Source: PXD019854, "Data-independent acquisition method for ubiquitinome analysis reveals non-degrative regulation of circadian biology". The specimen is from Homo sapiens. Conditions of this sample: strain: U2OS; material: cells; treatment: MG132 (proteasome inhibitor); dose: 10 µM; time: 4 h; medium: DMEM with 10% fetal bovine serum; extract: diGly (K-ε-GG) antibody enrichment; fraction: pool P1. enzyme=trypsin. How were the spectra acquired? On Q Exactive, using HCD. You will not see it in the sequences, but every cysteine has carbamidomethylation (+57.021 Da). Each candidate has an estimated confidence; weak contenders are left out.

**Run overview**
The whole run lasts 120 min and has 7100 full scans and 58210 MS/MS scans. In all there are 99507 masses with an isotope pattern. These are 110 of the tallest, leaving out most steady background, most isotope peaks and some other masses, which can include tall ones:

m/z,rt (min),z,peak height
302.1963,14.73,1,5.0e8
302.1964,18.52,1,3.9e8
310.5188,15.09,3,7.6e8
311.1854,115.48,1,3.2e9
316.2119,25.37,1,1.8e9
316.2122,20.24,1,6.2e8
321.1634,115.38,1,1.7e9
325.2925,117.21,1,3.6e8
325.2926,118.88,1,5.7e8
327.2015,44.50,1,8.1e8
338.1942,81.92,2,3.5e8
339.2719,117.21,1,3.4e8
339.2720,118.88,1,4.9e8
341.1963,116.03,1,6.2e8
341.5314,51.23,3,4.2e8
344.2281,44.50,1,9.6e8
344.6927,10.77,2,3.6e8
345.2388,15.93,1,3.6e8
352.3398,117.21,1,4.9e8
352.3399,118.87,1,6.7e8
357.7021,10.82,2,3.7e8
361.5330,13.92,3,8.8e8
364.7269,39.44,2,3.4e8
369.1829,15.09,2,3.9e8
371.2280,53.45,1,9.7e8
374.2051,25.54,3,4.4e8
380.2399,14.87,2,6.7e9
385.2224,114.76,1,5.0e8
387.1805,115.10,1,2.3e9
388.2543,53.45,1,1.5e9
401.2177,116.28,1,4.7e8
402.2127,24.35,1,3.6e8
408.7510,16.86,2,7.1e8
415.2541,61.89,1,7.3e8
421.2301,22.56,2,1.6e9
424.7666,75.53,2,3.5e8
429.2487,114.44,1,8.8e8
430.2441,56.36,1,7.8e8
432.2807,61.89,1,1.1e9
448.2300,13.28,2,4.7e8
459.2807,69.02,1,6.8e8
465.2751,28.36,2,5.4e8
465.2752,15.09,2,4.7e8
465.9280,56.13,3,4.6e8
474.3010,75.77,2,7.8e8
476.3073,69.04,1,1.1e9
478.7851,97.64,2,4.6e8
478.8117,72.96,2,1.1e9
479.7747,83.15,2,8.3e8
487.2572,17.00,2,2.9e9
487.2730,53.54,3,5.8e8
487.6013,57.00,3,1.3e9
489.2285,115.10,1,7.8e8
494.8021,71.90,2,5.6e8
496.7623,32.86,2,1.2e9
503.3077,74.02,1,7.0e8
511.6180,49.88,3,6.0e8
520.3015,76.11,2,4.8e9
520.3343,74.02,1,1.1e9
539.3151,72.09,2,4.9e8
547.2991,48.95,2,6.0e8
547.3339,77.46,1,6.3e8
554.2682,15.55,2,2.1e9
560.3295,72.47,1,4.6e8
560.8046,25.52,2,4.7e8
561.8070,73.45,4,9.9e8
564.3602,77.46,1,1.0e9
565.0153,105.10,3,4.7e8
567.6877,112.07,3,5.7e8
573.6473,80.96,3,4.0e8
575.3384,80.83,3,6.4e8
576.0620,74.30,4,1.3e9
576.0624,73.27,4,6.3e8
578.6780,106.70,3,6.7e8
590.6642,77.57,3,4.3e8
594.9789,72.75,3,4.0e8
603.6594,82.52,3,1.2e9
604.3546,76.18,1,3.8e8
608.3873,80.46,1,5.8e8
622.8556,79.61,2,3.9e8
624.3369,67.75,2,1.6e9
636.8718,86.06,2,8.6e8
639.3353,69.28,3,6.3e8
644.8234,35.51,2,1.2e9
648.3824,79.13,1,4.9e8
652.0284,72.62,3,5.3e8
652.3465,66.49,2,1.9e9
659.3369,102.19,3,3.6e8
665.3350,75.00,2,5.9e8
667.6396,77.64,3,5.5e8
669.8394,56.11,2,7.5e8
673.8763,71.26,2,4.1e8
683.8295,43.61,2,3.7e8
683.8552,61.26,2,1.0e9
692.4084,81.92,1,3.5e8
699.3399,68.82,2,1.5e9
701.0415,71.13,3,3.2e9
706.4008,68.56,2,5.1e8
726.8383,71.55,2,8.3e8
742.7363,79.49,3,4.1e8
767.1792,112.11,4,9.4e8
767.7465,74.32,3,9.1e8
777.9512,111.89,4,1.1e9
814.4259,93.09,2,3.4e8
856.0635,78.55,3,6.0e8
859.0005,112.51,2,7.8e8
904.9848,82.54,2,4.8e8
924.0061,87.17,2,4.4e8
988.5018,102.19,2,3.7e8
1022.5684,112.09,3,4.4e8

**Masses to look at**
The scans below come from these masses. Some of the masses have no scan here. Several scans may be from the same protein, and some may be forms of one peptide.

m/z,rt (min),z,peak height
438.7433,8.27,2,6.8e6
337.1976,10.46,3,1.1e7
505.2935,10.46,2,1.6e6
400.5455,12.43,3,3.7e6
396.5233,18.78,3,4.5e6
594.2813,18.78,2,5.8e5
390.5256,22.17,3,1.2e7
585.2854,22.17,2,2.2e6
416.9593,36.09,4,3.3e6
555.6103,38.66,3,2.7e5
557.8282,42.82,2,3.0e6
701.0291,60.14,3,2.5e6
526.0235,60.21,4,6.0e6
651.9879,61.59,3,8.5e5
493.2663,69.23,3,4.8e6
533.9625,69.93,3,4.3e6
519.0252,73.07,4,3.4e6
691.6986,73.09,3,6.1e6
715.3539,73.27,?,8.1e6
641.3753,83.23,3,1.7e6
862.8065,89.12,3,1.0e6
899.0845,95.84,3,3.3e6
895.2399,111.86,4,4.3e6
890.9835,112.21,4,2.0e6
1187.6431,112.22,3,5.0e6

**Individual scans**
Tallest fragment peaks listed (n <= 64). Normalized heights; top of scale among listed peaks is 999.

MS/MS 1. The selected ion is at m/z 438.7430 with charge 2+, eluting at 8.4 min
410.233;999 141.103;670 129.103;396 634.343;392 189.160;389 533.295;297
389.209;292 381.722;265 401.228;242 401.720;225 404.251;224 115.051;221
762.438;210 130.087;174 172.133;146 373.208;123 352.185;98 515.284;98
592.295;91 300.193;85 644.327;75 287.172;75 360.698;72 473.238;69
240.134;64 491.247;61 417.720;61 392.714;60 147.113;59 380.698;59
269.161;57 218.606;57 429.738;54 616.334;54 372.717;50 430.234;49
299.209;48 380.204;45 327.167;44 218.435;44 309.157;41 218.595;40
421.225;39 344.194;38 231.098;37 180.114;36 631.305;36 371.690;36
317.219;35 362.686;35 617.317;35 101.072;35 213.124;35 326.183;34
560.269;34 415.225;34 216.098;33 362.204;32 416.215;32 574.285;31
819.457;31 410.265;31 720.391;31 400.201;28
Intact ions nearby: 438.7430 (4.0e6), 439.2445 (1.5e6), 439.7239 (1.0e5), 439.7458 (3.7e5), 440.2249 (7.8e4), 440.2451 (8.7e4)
Peak labels: y1 at 147.113 | y3 at 404.251 | y4 at 533.295 | y5 at 634.343 | y6 at 762.438 | y6++ at 381.722 | b3 at 344.194 | b4 at 473.238 | y1-H2O at 129.103 | y1-NH3 at 130.087 | y4-H2O at 515.284 | y5-H2O at 616.334 | y5-NH3 at 617.317 | y6-H2O++ at 372.717 | y6-NH3++ at 373.208 | b3-H2O at 326.183 | b3-NH3 at 327.167 | precursor-H2O++ at 429.738 | precursor-NH3++ at 430.234
First choice: NKTEEKK
Conf.: 0.70
Other candidates: other - 0.30

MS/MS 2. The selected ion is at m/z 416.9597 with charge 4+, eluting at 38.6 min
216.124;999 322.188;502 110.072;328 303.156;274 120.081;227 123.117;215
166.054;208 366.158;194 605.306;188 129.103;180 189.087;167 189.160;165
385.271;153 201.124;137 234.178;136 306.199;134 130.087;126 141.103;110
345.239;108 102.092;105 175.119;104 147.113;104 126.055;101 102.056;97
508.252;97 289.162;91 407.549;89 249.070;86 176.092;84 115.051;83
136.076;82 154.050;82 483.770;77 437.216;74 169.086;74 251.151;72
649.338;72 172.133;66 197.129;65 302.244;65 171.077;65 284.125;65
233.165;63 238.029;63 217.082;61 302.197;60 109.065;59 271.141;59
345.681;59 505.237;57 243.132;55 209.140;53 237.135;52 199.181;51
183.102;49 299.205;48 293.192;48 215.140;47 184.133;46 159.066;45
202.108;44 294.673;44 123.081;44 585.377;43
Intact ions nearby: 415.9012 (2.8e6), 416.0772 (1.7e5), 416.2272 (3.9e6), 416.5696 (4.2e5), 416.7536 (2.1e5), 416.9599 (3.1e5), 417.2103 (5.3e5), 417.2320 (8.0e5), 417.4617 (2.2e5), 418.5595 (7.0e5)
Peak labels: y1 at 175.119 | y2 at 322.188 | y3 at 437.216 | y4 at 508.252 | y5 at 605.306 | y5++ at 303.156 | y9+++ at 407.549 | b2 at 217.082 | a2 at 189.087 | int PAD at 284.125 | immonium E at 102.056 | immonium H at 110.072 | immonium F at 120.081
First choice: SEDIHVK(gg)HPADFR
Conf.: 0.99
Protein: Intermembrane lipid transfer protein VPS13C (VPS13C, Q709C8)

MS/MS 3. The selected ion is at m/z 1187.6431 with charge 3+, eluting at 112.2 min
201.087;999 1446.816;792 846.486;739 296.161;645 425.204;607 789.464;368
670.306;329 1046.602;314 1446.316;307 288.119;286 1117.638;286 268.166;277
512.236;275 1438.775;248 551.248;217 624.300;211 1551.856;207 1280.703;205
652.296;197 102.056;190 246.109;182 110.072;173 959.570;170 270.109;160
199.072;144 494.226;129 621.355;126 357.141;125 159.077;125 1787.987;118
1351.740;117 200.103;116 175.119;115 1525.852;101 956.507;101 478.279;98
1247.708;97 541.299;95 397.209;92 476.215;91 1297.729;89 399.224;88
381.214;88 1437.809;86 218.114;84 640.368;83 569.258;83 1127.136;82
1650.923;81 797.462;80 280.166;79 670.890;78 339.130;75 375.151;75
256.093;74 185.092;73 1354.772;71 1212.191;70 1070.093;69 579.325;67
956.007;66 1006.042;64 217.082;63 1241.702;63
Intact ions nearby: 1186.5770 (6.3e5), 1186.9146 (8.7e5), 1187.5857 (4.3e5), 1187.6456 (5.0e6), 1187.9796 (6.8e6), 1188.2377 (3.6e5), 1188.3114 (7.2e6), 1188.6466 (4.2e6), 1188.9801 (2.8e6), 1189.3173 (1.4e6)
Peak labels: y1 at 175.119 | y4 at 478.279 | y5 at 579.325 | y7 at 789.464 | y8 at 846.486 | y9 at 959.570 | y10 at 1046.602 | y11 at 1117.638 | y12 at 1280.703 | y13 at 1351.740 | y14 at 1438.775 | y15 at 1551.856 | y16 at 1650.923 | y17 at 1787.987 | y20++ at 1070.093 | y25++ at 1297.729 | y28++ at 1446.316 | b3 at 296.161 | b4 at 425.204 | b5 at 512.236 | b6 at 569.258 | b7 at 670.306 | b19++ at 956.007 | y28-NH3++ at 1437.809 | b5-H2O at 494.226 | b6-H2O at 551.248 | b7-H2O at 652.296 | a3 at 268.166 | a4 at 397.209 | int GT at 159.077 | int PS at 185.092 | int ES-H2O at 199.072 | int AE at 201.087 | int ES at 217.082 | int SGT at 246.109 | int AES-H2O at 270.109 | int AES at 288.119 | int ESGT at 375.151 | int TPSL at 399.224 | int PSLTAA at 541.299 | immonium E at 102.056 | immonium H at 110.072 | b19++ isotope at 956.507 | y28++ isotope at 1446.816
First choice: (pyro)-QLAESGTPSLTAAVLHTIHVLSAYASIGPLTGVFR
Conf.: 0.99
Protein: Cullin-9 (CUL9, Q8IWT3)

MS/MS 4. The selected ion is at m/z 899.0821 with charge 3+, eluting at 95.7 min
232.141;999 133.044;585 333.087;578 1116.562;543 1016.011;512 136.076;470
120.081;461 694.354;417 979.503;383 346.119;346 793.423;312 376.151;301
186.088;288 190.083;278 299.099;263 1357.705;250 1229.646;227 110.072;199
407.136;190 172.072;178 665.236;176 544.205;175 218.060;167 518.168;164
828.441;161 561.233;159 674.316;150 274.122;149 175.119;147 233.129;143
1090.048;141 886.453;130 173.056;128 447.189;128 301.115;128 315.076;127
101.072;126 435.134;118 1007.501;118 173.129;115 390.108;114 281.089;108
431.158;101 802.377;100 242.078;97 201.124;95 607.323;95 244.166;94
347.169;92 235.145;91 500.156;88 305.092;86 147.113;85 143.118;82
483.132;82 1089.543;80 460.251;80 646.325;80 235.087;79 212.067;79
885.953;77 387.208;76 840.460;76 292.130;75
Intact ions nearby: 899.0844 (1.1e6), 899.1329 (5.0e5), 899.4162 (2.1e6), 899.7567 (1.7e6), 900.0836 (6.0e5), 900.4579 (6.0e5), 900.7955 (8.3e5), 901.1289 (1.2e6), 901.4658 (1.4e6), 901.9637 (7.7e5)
Peak labels: y1 at 175.119 | y2 at 232.141 | y3 at 347.169 | y4 at 460.251 | y5 at 607.323 | y6 at 694.354 | y7 at 793.423 | y8 at 979.503 | y9 at 1116.562 | y10 at 1229.646 | y11 at 1357.705 | y14++ at 828.441 | y15++ at 885.953 | y17++ at 1016.011 | y18++ at 1089.543 | b2 at 173.056 | b3 at 333.087 | b4 at 390.108 | b5 at 518.168 | b6 at 665.236 | y17-NH3++ at 1007.501 | b3-H2O at 315.076 | b5-H2O at 500.156 | a3 at 305.092 | int GQ at 186.088 | int GC at 218.060 | int DAN at 301.115 | int CGQ at 346.119 | int PYD at 376.151 | int PYDA at 447.189 | int PYDAN at 561.233 | int PYDANI at 674.316 | immonium Q at 101.072 | immonium H at 110.072 | immonium F at 120.081 | immonium C(cam) at 133.044 | immonium Y at 136.076 | y15++ isotope at 886.453 | y18++ isotope at 1090.048
First choice: DGCGQFPYDANIQIHWVSFLDGR
Conf.: 0.99
Protein: Intermembrane lipid transfer protein VPS13C (VPS13C, Q709C8)

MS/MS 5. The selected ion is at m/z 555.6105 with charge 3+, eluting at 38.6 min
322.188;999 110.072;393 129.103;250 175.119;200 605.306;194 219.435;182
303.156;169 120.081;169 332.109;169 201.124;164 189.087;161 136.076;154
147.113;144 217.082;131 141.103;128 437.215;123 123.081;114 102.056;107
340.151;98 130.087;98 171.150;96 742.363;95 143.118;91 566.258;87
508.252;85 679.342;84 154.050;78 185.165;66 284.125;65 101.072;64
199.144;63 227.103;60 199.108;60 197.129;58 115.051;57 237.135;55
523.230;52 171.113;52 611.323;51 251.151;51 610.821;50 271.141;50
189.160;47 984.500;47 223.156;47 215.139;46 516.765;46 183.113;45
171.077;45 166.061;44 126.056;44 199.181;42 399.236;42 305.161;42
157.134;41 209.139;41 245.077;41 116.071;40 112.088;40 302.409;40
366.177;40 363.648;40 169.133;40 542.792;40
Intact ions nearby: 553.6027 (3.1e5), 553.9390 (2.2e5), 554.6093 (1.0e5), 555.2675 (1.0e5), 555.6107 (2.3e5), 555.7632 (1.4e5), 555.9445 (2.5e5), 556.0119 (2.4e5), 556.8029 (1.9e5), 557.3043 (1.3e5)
The same neutral mass as scan 2, in a different charge state and at about the same time. The peaks in common include scan 2's b2, y1, y2, y3, y4, y5 and y5++.
Peak labels: y1 at 175.119 | y2 at 322.188 | y3 at 437.215 | y4 at 508.252 | y5 at 605.306 | y5++ at 303.156 | y6 at 742.363 | y7 at 984.500 | y9++ at 610.821 | b2 at 217.082 | b3 at 332.109 | y2-NH3 at 305.161 | a2 at 189.087 | int HV-CO at 209.139 | int IH-CO at 223.156 | int HV at 237.135 | int ED at 245.077 | int IH at 251.151 | int PAD at 284.125 | int DIH at 366.177 | immonium E at 102.056 | immonium H at 110.072 | immonium R-NH3 at 112.088 | immonium F at 120.081 | y9++ isotope at 611.323
First choice: SEDIHVK(gg)HPADFR
Conf.: 0.99
Protein: Intermembrane lipid transfer protein VPS13C (VPS13C, Q709C8)

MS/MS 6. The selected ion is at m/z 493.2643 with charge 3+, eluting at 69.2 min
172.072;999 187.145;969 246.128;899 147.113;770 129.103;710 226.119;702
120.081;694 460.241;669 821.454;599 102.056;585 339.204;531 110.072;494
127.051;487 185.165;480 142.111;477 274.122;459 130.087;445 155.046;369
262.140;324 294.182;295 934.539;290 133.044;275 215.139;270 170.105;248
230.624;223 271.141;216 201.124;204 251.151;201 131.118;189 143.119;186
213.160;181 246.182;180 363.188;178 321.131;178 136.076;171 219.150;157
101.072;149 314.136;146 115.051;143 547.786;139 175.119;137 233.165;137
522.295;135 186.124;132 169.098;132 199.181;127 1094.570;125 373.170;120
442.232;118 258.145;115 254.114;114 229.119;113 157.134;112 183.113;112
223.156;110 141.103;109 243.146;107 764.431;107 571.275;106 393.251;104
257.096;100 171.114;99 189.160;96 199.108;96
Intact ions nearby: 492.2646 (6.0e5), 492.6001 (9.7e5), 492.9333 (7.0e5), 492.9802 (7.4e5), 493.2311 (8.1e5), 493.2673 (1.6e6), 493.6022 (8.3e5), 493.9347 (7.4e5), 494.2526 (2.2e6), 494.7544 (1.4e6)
Peak labels: y1 at 147.113 | y2 at 294.182 | y3 at 393.251 | y4 at 522.295 | y5 at 764.431 | y6 at 821.454 | y7 at 934.539 | y8 at 1094.570 | y8++ at 547.786 | b2 at 172.072 | b3 at 271.141 | y1-H2O at 129.103 | y1-NH3 at 130.087 | b2-NH3 at 155.046 | b3-NH3 at 254.114 | a3 at 243.146 | immonium E at 102.056 | immonium F at 120.081 | immonium C(cam) at 133.044
First choice: GNVICLGK(gg)EVFK
Conf.: 0.99
Protein: NACHT, LRR and PYD domains-containing protein 2 (NLRP2, Q9NX02)

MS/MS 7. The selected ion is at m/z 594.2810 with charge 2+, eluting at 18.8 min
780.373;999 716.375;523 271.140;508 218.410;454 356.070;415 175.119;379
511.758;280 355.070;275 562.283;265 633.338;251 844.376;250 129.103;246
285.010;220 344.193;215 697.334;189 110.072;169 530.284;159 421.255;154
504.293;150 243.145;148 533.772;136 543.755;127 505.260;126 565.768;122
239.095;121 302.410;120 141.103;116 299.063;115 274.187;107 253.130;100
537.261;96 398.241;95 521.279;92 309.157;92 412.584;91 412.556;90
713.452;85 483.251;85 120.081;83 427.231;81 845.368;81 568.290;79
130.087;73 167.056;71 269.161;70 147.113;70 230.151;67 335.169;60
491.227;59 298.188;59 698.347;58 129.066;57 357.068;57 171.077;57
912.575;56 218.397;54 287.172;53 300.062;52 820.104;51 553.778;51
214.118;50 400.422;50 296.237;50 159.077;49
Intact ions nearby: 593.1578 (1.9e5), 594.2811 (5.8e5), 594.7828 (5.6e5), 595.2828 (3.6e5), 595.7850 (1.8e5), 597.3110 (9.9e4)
Peak labels: y1 at 175.119 | y2 at 274.187 | y3 at 421.255 | y4 at 568.290 | y5 at 697.334 | y6 at 844.376 | y7++ at 543.755 | b2 at 344.193 | b3 at 491.227 | y4-CH4SO at 504.293 | y5-CH4SO at 633.338 | y6-CH4SO at 780.373 | y7-CH4SO++ at 511.758 | b3-CH4SO at 427.231 | precursor-CH4SO++ at 562.283 | immonium F at 120.081
First choice: TK(gg)M(ox)EM(ox)FVR
Conf.: 0.99
Protein: Transmembrane protein with metallophosphoesterase domain (TMPPE, Q6ZT21)

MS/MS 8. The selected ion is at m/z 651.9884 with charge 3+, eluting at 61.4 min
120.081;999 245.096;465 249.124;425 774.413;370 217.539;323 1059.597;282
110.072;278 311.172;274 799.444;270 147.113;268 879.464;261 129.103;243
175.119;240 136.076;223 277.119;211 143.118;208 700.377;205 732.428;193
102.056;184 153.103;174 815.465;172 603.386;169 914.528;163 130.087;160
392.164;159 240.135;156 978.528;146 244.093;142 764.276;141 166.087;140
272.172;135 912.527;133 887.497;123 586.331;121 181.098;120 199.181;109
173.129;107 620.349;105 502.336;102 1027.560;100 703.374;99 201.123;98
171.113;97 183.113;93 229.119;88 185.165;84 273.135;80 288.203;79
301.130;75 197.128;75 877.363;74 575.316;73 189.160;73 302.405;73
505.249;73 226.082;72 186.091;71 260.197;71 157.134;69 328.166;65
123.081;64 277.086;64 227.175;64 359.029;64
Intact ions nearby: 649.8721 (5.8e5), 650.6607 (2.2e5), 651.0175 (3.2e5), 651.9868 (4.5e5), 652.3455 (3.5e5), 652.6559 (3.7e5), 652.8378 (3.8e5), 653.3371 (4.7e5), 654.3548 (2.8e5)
Peak labels: y1 at 147.113 | y2 at 260.197 | y3 at 502.336 | y4 at 603.386 | y5 at 732.428 | y6 at 879.464 | y7 at 978.528 | b2 at 277.119 | b6 at 764.276 | b7 at 877.363 | y1-H2O at 129.103 | y1-NH3 at 130.087 | y6-CH4SO at 815.465 | y7-CH4SO at 914.528 | y8-H2O at 1059.597 | a2 at 249.124 | immonium E at 102.056 | immonium F at 120.081
First choice: FEENEDIVVM(ox)ETK(gg)LK
Conf.: 0.99
Protein: Inositol 1,4,5-trisphosphate-gated calcium channel ITPR3 (ITPR3, Q14573)

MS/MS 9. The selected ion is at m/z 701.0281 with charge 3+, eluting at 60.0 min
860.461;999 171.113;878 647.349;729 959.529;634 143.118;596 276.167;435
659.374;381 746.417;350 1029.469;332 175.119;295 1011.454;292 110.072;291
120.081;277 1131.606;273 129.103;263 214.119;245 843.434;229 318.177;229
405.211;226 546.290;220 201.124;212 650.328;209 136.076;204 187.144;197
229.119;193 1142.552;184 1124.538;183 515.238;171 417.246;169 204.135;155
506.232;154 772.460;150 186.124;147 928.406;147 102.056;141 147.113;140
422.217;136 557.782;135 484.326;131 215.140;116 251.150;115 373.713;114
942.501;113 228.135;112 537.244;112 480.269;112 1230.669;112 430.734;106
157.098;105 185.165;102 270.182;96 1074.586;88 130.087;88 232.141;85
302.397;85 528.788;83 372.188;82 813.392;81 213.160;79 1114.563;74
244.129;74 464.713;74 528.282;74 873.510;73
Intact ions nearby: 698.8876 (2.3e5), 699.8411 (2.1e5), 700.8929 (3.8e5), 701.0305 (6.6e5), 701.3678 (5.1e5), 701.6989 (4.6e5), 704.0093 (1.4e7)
Peak labels: y1 at 175.119 | y2 at 276.167 | y3 at 405.211 | y4 at 647.349 | y5 at 746.417 | y5++ at 373.713 | y6 at 860.461 | y6++ at 430.734 | y7 at 959.529 | y7++ at 480.269 | b2 at 229.119 | b5 at 537.244 | b6 at 650.328 | b7 at 813.392 | b8++ at 464.713 | b9 at 1029.469 | b9++ at 515.238 | b10 at 1142.552 | y6-NH3 at 843.434 | y6-NH3++ at 422.217 | y7-NH3 at 942.501 | b9-H2O at 1011.454 | b9-H2O++ at 506.232 | b10-H2O at 1124.538 | a2 at 201.124 | a10 at 1114.563 | int IV-CO at 185.165 | int VN-CO at 186.124 | int TI-CO at 187.144 | int IV at 213.160 | int VN at 214.119 | int TI at 215.140 | int HI at 251.150 | int K(gg)E at 372.188 | immonium E at 102.056 | immonium H at 110.072 | immonium Y at 136.076
First choice: VENGHIYDTIVNVK(gg)ETR
Conf.: 0.99
Protein: Solute carrier family 4 member 11 (SLC4A11, Q8NBS3)

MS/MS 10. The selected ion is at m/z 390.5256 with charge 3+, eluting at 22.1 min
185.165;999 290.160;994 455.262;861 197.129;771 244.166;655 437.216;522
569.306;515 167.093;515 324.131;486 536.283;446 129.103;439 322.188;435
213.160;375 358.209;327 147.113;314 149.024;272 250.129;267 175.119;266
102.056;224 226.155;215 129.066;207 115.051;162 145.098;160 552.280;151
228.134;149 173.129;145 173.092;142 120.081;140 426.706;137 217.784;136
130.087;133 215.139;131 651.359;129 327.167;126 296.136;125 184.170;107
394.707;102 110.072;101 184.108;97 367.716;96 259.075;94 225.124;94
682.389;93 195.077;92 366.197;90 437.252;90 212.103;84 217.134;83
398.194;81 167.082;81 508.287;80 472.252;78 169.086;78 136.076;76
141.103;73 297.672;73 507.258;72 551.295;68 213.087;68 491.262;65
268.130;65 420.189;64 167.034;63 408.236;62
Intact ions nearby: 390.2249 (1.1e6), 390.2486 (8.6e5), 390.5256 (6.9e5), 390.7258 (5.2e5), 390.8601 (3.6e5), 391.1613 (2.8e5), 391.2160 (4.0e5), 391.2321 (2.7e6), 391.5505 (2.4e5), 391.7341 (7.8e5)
Peak labels: y1 at 175.119 | y2 at 322.188 | y4 at 651.359 | b2-H2O at 225.124 | a1 at 102.056 | a2 at 215.139 | immonium F at 120.081
First choice: EIEM(ox)SK(gg)FR
Conf.: 0.90
Protein: Solute carrier family 4 member 11 (SLC4A11, Q8NBS3)

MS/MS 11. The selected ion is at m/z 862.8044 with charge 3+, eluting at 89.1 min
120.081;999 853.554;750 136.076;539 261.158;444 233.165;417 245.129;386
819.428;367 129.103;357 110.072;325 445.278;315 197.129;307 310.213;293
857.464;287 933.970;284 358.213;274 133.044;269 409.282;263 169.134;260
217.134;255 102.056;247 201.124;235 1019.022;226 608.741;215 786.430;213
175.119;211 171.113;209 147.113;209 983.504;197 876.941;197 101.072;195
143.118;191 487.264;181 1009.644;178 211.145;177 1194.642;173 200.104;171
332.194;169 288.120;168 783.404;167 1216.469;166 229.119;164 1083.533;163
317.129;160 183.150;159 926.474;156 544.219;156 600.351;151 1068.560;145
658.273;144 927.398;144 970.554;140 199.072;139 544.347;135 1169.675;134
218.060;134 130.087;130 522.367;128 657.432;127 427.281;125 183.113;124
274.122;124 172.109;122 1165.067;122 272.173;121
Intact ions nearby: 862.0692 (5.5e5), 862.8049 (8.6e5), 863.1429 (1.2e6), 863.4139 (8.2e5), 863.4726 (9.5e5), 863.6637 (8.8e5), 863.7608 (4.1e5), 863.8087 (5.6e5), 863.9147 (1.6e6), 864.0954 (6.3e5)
Peak labels: y1 at 147.113 | y2 at 261.158 | y3 at 332.194 | y4 at 445.278 | y5 at 544.347 | y6 at 657.432 | y8 at 853.554 | y8++ at 427.281 | y10 at 1009.644 | y11 at 1169.675 | b2 at 200.104 | y1-H2O at 129.103 | y1-NH3 at 130.087 | a1 at 101.072 | a2 at 172.109 | int SEA at 288.120 | int PVL at 310.213 | int CGV at 317.129 | int VPVL at 409.282 | int PVLVL at 522.367 | immonium E at 102.056 | immonium F at 120.081 | immonium C(cam) at 133.044
First choice: QAFEK(gg)VVTSEALCGVPVLVLANK
Conf.: 0.90
Protein: ADP-ribosylation factor-related protein 1 (ARFRP1, Q13795)
Probably mixed in: ANEFHDVNCEVVAVSVDSHFSHLAWINTPR [z=4] - y1 at 175.119 | y2 at 272.173 | y4 at 487.264 | y5 at 600.351 | y6 at 786.430 | y7 at 857.464 | b8 at 927.398 | y8 at 970.554 | y10 at 1194.642 | b10 at 1216.469

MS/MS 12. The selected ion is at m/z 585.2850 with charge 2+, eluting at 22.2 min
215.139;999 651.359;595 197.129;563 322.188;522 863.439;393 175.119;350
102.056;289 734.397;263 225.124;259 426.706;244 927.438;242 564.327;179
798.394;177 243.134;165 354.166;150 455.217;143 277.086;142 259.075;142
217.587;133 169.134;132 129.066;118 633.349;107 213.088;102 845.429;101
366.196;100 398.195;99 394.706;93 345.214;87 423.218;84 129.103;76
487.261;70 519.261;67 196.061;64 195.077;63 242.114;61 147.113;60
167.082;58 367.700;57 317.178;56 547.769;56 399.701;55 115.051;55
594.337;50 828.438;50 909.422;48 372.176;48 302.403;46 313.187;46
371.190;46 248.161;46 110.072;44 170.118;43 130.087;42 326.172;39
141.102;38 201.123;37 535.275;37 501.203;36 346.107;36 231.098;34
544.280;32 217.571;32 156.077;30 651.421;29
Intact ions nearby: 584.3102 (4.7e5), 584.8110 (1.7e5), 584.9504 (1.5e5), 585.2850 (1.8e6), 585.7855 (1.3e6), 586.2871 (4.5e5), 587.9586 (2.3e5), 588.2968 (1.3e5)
Same neutral mass as scan 10, in a different charge state and at about the same time. Shared peaks include scan 10's y1, y2 and y4.
Peak labels: y1 at 175.119 | y2 at 322.188 | y3 at 564.327 | y4 at 651.359 | y5 at 798.394 | y5++ at 399.701 | y6 at 927.438 | b2 at 243.134 | b3 at 372.176 | y4-H2O at 633.349 | y4-H2O++ at 317.178 | y5-CH4SO at 734.397 | y5-CH4SO++ at 367.700 | y6-CH4SO at 863.439 | y6-H2O at 909.422 | y6-H2O++ at 455.217 | b2-H2O at 225.124 | b3-H2O at 354.166 | b4-H2O at 501.203 | a1 at 102.056 | a2 at 215.139 | int EM(ox)-H2O at 259.075 | int EM(ox) at 277.086
First choice: EIEM(ox)SK(gg)FR
Conf.: 0.99
Protein: Solute carrier family 4 member 11 (SLC4A11, Q8NBS3)

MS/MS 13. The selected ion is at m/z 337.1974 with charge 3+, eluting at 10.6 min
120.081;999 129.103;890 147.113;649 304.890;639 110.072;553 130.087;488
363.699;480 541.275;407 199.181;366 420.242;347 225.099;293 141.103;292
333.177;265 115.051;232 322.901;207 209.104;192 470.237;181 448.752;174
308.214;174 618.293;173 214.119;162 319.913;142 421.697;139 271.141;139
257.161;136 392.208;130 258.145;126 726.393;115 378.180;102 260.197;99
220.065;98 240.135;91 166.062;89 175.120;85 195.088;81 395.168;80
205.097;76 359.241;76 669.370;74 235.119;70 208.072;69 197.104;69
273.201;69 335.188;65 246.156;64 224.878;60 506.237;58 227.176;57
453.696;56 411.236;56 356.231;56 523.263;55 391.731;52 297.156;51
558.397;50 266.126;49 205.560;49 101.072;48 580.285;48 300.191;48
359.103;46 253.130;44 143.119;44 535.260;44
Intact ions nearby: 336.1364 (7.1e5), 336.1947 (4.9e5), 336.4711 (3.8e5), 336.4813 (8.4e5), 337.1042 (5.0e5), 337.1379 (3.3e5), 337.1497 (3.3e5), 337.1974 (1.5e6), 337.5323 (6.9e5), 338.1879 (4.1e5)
Peak labels: y1 at 147.113 | y3 at 333.177 | y4 at 470.237 | y5 at 541.275 | y5++ at 271.141 | y6++ at 392.208 | y7++ at 448.752 | b2 at 227.176 | y1-H2O at 129.103 | y1-NH3 at 130.087 | y2-H2O at 258.145 | y5-H2O at 523.263 | a2 at 199.181 | int AHG at 266.126 | int AHGE at 395.168 | immonium H at 110.072
First choice: ILK(gg)AHGEK
Conf.: 0.99
Protein: Cullin-9 (CUL9, Q8IWT3)

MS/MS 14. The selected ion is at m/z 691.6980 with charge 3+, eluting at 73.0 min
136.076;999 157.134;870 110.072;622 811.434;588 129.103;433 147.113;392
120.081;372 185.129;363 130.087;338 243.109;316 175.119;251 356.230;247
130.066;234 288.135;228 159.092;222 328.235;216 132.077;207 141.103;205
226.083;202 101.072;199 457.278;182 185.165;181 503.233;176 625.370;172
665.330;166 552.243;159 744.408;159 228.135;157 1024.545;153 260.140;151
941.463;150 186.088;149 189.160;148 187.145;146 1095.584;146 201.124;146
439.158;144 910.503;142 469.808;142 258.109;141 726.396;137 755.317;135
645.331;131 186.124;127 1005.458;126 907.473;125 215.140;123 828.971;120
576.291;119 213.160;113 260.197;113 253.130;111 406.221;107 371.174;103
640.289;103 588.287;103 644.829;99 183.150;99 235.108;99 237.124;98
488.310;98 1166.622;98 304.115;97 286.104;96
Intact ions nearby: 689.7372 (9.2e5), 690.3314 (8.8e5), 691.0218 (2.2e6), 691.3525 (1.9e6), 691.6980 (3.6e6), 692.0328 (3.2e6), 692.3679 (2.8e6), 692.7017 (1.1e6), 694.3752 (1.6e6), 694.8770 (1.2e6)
Peak labels: y1 at 147.113 | y2 at 260.197 | y3++ at 187.145 | y4 at 488.310 | y5 at 625.370 | y7 at 811.434 | y7++ at 406.221 | y8 at 910.503 | y9 at 1024.545 | y10 at 1095.584 | y11 at 1166.622 | b2 at 356.230 | b3 at 457.278 | b5 at 744.408 | b6 at 907.473 | y1-H2O at 129.103 | y1-NH3 at 130.087 | b5-H2O at 726.396 | a2 at 328.235 | int AN at 186.088 | int LT at 215.140 | int YA at 235.108 | int TW-CO at 260.140 | int TW at 288.135 | int GEHD at 439.158 | int TWTY at 552.243 | immonium H at 110.072 | immonium Y at 136.076 | immonium W at 159.092
First choice: K(gg)LTWTYAANVGEHDLLK
Conf.: 0.99
Protein: Intermembrane lipid transfer protein VPS13C (VPS13C, Q709C8)

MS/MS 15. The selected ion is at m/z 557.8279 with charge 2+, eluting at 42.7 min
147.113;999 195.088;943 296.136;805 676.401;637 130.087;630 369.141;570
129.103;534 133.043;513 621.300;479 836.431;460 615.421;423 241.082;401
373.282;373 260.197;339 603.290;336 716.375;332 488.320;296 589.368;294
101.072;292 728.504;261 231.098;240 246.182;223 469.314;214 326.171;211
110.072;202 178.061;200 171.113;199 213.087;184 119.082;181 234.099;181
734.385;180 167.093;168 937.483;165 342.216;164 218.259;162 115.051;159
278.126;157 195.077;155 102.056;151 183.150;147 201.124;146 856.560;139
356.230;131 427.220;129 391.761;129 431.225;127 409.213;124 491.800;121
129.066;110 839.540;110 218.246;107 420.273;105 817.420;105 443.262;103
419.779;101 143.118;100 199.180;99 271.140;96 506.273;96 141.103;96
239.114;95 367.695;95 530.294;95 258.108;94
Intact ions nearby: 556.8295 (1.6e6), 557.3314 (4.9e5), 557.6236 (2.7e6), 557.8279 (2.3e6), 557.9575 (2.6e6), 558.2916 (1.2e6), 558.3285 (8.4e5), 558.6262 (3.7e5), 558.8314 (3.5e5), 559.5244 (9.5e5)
Peak labels: y1 at 147.113 | y2 at 260.197 | y3 at 373.282 | y4 at 615.421 | y5 at 728.504 | y6 at 856.560 | y1-H2O at 129.103 | y1-NH3 at 130.087 | y6-NH3 at 839.540 | y6-NH3++ at 420.273 | b2-H2O at 241.082 | b3-H2O at 369.141 | a1 at 102.056 | a2 at 231.098 | int LK(gg)L at 469.314 | immonium Q at 101.072
First choice: EEQLK(gg)LLK
Conf.: 0.98
Protein: Splicing factor 3B subunit 6 (SF3B6, Q9Y3B4)

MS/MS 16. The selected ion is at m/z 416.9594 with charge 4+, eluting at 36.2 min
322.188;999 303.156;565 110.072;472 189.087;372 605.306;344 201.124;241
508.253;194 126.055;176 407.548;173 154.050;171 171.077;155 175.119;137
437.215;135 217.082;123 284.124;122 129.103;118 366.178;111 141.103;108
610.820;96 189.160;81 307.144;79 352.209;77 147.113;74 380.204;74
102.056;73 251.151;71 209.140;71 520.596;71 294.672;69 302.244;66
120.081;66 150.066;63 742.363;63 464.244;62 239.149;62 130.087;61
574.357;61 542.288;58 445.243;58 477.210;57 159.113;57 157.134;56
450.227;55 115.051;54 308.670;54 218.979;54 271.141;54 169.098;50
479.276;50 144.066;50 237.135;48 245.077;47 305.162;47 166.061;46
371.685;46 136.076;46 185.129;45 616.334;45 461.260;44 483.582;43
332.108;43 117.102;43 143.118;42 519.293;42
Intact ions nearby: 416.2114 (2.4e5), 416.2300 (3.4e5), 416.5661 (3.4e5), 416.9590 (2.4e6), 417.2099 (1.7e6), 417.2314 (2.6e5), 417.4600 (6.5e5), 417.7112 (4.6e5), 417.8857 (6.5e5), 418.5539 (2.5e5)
The same neutral mass as scan 5, in a different charge state, but 2 min earlier. The peaks in common include that scan's y1, y2, y3, y4, y5, y5++, y6 and y9++.
Peak labels: y1 at 175.119 | y2 at 322.188 | y3 at 437.215 | y4 at 508.253 | y5 at 605.306 | y5++ at 303.156 | y6 at 742.363 | y6++ at 371.685 | y8++ at 542.288 | y9++ at 610.820 | y9+++ at 407.548 | y10+++ at 445.243 | y11+++ at 483.582 | b2 at 217.082 | b3 at 332.108 | y2-NH3 at 305.162 | a2 at 189.087 | int PA-CO at 141.103 | int PA at 169.098 | int HV-CO at 209.140 | int HV at 237.135 | int ED at 245.077 | int IH at 251.151 | int PAD at 284.124 | int K(gg)H-CO at 352.209 | int DIH at 366.178 | int K(gg)H at 380.204 | int HVK(gg) at 479.276 | int HVK(gg)H at 616.334 | immonium E at 102.056 | immonium H at 110.072 | immonium F at 120.081
First choice: SEDIHVK(gg)HPADFR
Conf.: 0.99
Protein: Intermembrane lipid transfer protein VPS13C (VPS13C, Q709C8)

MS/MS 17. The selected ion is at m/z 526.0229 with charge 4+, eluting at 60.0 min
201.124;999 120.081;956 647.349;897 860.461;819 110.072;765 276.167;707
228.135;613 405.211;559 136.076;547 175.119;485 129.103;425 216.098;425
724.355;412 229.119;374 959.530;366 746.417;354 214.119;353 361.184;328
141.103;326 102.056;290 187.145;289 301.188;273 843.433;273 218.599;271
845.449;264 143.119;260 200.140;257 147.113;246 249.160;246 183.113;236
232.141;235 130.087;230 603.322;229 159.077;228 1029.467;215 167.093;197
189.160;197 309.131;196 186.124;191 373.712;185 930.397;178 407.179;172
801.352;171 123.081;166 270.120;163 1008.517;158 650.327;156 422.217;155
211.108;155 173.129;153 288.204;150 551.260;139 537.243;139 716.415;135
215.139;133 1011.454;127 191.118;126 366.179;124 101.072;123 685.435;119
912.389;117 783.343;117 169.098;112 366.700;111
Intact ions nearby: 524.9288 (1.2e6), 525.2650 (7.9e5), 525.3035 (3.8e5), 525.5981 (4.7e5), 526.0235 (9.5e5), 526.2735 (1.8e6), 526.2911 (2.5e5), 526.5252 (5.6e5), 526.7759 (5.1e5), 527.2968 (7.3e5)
The same neutral mass as scan 9, in a different charge state and at about the same time. Shared peaks include scan 9's y1, y2, y3, y4, y5, y5++, y6 and y7.
Peak labels: y1 at 175.119 | y2 at 276.167 | y3 at 405.211 | y4 at 647.349 | y5 at 746.417 | y5++ at 373.712 | y6 at 860.461 | y7 at 959.530 | b2 at 229.119 | b5 at 537.243 | b6 at 650.327 | b9 at 1029.467 | y6-NH3 at 843.433 | y6-NH3++ at 422.217 | b2-H2O at 211.108 | b9-H2O at 1011.454 | a2 at 201.124 | int VN-CO at 186.124 | int TI-CO at 187.145 | int VN at 214.119 | int TI at 215.139 | int NGH at 309.131 | immonium E at 102.056 | immonium H at 110.072 | immonium Y at 136.076
First choice: VENGHIYDTIVNVK(gg)ETR
Conf.: 0.99
Protein: Solute carrier family 4 member 11 (SLC4A11, Q8NBS3)

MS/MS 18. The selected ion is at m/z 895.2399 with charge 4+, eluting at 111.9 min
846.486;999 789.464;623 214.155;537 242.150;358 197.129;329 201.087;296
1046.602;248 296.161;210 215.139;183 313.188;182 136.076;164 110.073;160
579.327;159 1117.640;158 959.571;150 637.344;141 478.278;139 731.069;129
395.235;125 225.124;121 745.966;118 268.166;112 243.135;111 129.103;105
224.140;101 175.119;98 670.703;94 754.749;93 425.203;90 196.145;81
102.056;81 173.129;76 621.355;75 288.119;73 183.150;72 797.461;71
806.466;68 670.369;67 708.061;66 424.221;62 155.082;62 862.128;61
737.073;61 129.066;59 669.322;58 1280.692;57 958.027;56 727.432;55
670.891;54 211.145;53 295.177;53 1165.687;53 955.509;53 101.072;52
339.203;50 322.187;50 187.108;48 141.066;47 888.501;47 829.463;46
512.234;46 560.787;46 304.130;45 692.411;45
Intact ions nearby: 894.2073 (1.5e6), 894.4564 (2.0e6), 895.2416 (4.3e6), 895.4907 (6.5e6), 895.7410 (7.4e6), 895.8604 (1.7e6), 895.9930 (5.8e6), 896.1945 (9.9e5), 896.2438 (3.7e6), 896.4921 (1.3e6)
Compared with scan 3, this peptide measures about 17.02 Da heavier. The peaks in common include that scan's y4, y5, y7, y8, y9, y10, y11 and y12. Shifted by that mass: that scan's b3 to 313.188.
Peak labels: y1 at 175.119 | y2 at 322.187 | y4 at 478.278 | y5 at 579.327 | y6 at 692.411 | y7 at 789.464 | y7++ at 395.235 | y8 at 846.486 | y9 at 959.571 | y10 at 1046.602 | y11 at 1117.640 | y12 at 1280.692 | b2 at 242.150 | b3 at 313.188 | y8-NH3 at 829.463 | b2-H2O at 224.140 | b2-NH3 at 225.124 | b3-H2O at 295.177 | b3-NH3 at 296.161 | b4-H2O at 424.221 | b4-NH3 at 425.203 | b5-NH3 at 512.234 | b7-H2O at 669.322 | b19-H2O++ at 955.509 | a1 at 101.072 | a2 at 214.155 | int GP at 155.082 | int PL-CO at 183.150 | int LT-H2O at 197.129 | int AE at 201.087 | int PL at 211.145 | int LT at 215.139 | int IGP at 268.166 | int AES at 288.119 | immonium E at 102.056 | immonium H at 110.073 | immonium Y at 136.076
First choice: QLAESGTPSLTAAVLHTIHVLSAYASIGPLTGVFR
Conf.: 0.90
Protein: Cullin-9 (CUL9, Q8IWT3)

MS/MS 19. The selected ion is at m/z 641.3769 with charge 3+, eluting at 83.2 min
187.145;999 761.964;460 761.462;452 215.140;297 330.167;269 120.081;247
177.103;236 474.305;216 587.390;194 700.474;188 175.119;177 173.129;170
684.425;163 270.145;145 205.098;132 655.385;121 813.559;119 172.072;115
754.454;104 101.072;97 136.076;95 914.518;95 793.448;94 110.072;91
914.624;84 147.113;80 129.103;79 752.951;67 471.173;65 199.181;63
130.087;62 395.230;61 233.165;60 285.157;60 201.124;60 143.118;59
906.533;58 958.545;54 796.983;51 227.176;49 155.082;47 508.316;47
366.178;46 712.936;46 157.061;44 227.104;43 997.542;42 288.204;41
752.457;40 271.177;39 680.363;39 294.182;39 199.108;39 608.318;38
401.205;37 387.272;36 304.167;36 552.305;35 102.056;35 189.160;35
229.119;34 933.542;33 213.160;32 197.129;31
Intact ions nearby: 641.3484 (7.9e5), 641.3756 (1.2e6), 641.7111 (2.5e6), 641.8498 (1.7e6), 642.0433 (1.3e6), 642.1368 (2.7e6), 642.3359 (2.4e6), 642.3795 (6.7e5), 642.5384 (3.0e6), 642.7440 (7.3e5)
Peak labels: y1 at 175.119 | y2 at 288.204 | y3 at 387.272 | y4 at 474.305 | y5 at 587.390 | y6 at 700.474 | y7 at 813.559 | y11++ at 684.425 | y12++ at 712.936 | y13++ at 761.462 | y14++ at 796.983 | b2 at 215.140 | b3 at 330.167 | b4 at 401.205 | y2-NH3 at 271.177 | y13-H2O++ at 752.457 | y13-NH3++ at 752.951 | b2-H2O at 197.129 | a2 at 187.145 | int PG at 155.082 | int LS-CO at 173.129 | int LL-CO at 199.181 | int LS at 201.124 | int VL at 213.160 | int LL at 227.176 | int LD at 229.119 | int PGPN at 366.178 | int PGPNK(gg) at 608.318 | y13++ isotope at 761.964
First choice: TLDAPGPNK(gg)TLLLSVLR
Conf.: 0.99
Protein: Cullin-9 (CUL9, Q8IWT3)

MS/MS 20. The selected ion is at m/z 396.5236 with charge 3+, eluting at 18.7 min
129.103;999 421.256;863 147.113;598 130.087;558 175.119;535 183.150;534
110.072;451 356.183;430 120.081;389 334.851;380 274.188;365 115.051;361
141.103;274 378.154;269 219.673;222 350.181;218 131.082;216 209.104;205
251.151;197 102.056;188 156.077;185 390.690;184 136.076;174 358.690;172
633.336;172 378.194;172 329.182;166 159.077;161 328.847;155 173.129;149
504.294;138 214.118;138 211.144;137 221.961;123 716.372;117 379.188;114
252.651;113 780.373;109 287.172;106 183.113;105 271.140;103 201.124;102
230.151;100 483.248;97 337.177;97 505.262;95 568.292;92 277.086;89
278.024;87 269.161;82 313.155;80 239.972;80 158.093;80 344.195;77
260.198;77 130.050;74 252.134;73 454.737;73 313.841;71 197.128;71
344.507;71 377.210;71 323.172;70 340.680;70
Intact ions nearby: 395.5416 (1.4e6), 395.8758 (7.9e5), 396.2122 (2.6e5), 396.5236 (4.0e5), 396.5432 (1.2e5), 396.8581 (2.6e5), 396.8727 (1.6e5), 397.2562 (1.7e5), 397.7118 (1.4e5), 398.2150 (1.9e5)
The same neutral mass as scan 7, in a different charge state and at about the same time. Shared peaks include that scan's b2, y1, y2, y3 and y4.
Peak labels: y1 at 175.119 | y2 at 274.188 | y3 at 421.256 | y4 at 568.292 | b2 at 344.195 | y1-NH3 at 158.093 | y4-CH4SO at 504.294 | y5-CH4SO at 633.336 | y6-CH4SO at 780.373 | immonium E at 102.056 | immonium F at 120.081
First choice: TK(gg)M(ox)EM(ox)FVR
Conf.: 0.99
Protein: Transmembrane protein with metallophosphoesterase domain (TMPPE, Q6ZT21)

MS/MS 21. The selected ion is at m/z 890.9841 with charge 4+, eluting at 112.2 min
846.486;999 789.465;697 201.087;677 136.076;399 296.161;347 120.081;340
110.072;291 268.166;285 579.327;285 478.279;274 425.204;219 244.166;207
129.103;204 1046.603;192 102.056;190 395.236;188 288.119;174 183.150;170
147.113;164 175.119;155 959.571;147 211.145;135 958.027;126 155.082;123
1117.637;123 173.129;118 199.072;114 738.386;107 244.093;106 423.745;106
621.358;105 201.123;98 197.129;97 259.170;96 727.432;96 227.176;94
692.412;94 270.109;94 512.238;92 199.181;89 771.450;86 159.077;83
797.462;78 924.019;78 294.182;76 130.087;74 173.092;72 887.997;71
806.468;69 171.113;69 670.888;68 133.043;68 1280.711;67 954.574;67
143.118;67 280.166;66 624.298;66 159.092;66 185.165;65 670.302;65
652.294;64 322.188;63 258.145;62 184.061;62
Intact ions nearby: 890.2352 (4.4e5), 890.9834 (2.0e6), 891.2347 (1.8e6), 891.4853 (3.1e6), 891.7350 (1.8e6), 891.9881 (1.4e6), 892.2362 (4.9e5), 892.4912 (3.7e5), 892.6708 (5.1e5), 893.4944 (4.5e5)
Same neutral mass as scan 3, at another charge and at about the same time. Shared peaks include scan 3's y4, y5, y7, y8, y9, y10, y11 and y12.
Peak labels: y1 at 175.119 | y2 at 322.188 | y4 at 478.279 | y5 at 579.327 | y6 at 692.412 | y7 at 789.465 | y7++ at 395.236 | y8 at 846.486 | y8++ at 423.745 | y9 at 959.571 | y10 at 1046.603 | y11 at 1117.637 | y12 at 1280.711 | b3 at 296.161 | b4 at 425.204 | b5 at 512.238 | b7 at 670.302 | y7-H2O at 771.450 | b7-H2O at 652.294 | a2 at 197.129 | a3 at 268.166 | int AV-CO at 143.118 | int GP at 155.082 | int GT at 159.077 | int AV at 171.113 | int TA at 173.092 | int SL-CO at 173.129 | int PL-CO at 183.150 | int AE at 201.087 | int SL at 201.123 | int PL at 211.145 | int SIG at 258.145 | int AES-H2O at 270.109 | int AES at 288.119 | immonium E at 102.056 | immonium H at 110.072 | immonium F at 120.081 | immonium Y at 136.076
First choice: (pyro)-QLAESGTPSLTAAVLHTIHVLSAYASIGPLTGVFR
Conf.: 0.90
Protein: Cullin-9 (CUL9, Q8IWT3)

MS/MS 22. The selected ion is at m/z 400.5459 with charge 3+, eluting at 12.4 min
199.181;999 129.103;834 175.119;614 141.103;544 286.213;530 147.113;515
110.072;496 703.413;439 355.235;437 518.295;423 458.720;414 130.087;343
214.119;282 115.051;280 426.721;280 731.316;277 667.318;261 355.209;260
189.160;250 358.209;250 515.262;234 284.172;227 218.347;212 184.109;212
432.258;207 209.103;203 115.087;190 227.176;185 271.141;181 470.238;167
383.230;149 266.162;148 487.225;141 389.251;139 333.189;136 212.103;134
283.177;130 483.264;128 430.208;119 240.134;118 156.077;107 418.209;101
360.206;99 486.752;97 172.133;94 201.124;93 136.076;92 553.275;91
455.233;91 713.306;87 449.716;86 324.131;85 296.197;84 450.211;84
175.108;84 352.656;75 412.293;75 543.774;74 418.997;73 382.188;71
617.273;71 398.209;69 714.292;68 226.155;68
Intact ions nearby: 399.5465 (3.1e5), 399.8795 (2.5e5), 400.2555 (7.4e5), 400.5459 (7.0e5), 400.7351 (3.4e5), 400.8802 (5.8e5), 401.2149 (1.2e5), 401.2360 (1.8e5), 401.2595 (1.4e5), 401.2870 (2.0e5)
Peak labels: y1 at 147.113 | y2 at 284.172 | y3 at 355.209 | y4 at 470.238 | y5 at 617.273 | y6 at 731.316 | y8++ at 543.774 | b2 at 227.176 | y1-H2O at 129.103 | y1-NH3 at 130.087 | y2-H2O at 266.162 | y5-CH4SO at 553.275 | y6-CH4SO at 667.318 | y6-H2O at 713.306 | y6-NH3 at 714.292 | b3-H2O++ at 226.155 | b4-H2O++ at 283.177 | a2 at 199.181 | int DAH at 324.131 | immonium H at 110.072
First choice: LLK(gg)NM(ox)DAHK
Conf.: 0.99
Protein: Inositol 1,4,5-trisphosphate-gated calcium channel ITPR3 (ITPR3, Q14573)

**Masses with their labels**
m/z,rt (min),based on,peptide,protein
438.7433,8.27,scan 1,NKTEEKK (uncertain),-
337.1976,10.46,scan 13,ILK(gg)AHGEK,CUL9
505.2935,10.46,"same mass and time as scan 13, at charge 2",ILK(gg)AHGEK,CUL9
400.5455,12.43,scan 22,LLK(gg)NM(ox)DAHK,ITPR3
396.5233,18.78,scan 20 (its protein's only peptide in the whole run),TK(gg)M(ox)EM(ox)FVR,TMPPE (rests on one peptide)
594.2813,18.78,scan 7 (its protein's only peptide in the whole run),TK(gg)M(ox)EM(ox)FVR,TMPPE (rests on one peptide)
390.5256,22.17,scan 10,EIEM(ox)SK(gg)FR,SLC4A11
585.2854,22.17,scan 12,EIEM(ox)SK(gg)FR,SLC4A11
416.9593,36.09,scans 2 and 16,SEDIHVK(gg)HPADFR,VPS13C
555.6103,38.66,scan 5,SEDIHVK(gg)HPADFR,VPS13C
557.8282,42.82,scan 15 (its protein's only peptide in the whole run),EEQLK(gg)LLK,SF3B6 (rests on one peptide)
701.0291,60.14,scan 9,VENGHIYDTIVNVK(gg)ETR,SLC4A11
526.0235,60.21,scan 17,VENGHIYDTIVNVK(gg)ETR,SLC4A11
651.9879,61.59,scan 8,FEENEDIVVM(ox)ETK(gg)LK,ITPR3
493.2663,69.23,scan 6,GNVICLGK(gg)EVFK,NLRP2
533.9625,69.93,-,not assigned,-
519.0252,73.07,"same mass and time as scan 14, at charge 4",K(gg)LTWTYAANVGEHDLLK,VPS13C
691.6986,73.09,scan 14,K(gg)LTWTYAANVGEHDLLK,VPS13C
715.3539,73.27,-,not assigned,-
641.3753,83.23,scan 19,TLDAPGPNK(gg)TLLLSVLR,CUL9
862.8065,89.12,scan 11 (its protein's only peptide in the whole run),QAFEK(gg)VVTSEALCGVPVLVLANK,ARFRP1 (rests on one peptide)
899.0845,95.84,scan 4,DGCGQFPYDANIQIHWVSFLDGR,VPS13C
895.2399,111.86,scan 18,QLAESGTPSLTAAVLHTIHVLSAYASIGPLTGVFR,CUL9
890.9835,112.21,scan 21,(pyro)-QLAESGTPSLTAAVLHTIHVLSAYASIGPLTGVFR,CUL9
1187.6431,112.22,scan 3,(pyro)-QLAESGTPSLTAAVLHTIHVLSAYASIGPLTGVFR,CUL9

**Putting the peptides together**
- Scans 2, 4, 5, 14 and 16: 3 peptides of Intermembrane lipid transfer protein VPS13C (VPS13C, Q709C8). These scans cover residues 2786-2798 and 3019-3058 of its 3753 residues.
- Scans 3, 13, 18, 19 and 21: 3 peptides of Cullin-9 (CUL9, Q8IWT3). These scans cover residues 129-163, 1001-1017 and 1879-1886 of its 2517 residues.
- Scans 8 and 22: 2 peptides of Inositol 1,4,5-trisphosphate-gated calcium channel ITPR3 (ITPR3, Q14573). These scans cover residues 956-970 and 1196-1204 of its 2671 residues.
- Scans 9, 10, 12 and 17: 2 peptides of Solute carrier family 4 member 11 (SLC4A11, Q8NBS3). These scans cover residues 614-621 and 723-739 of its 875 residues.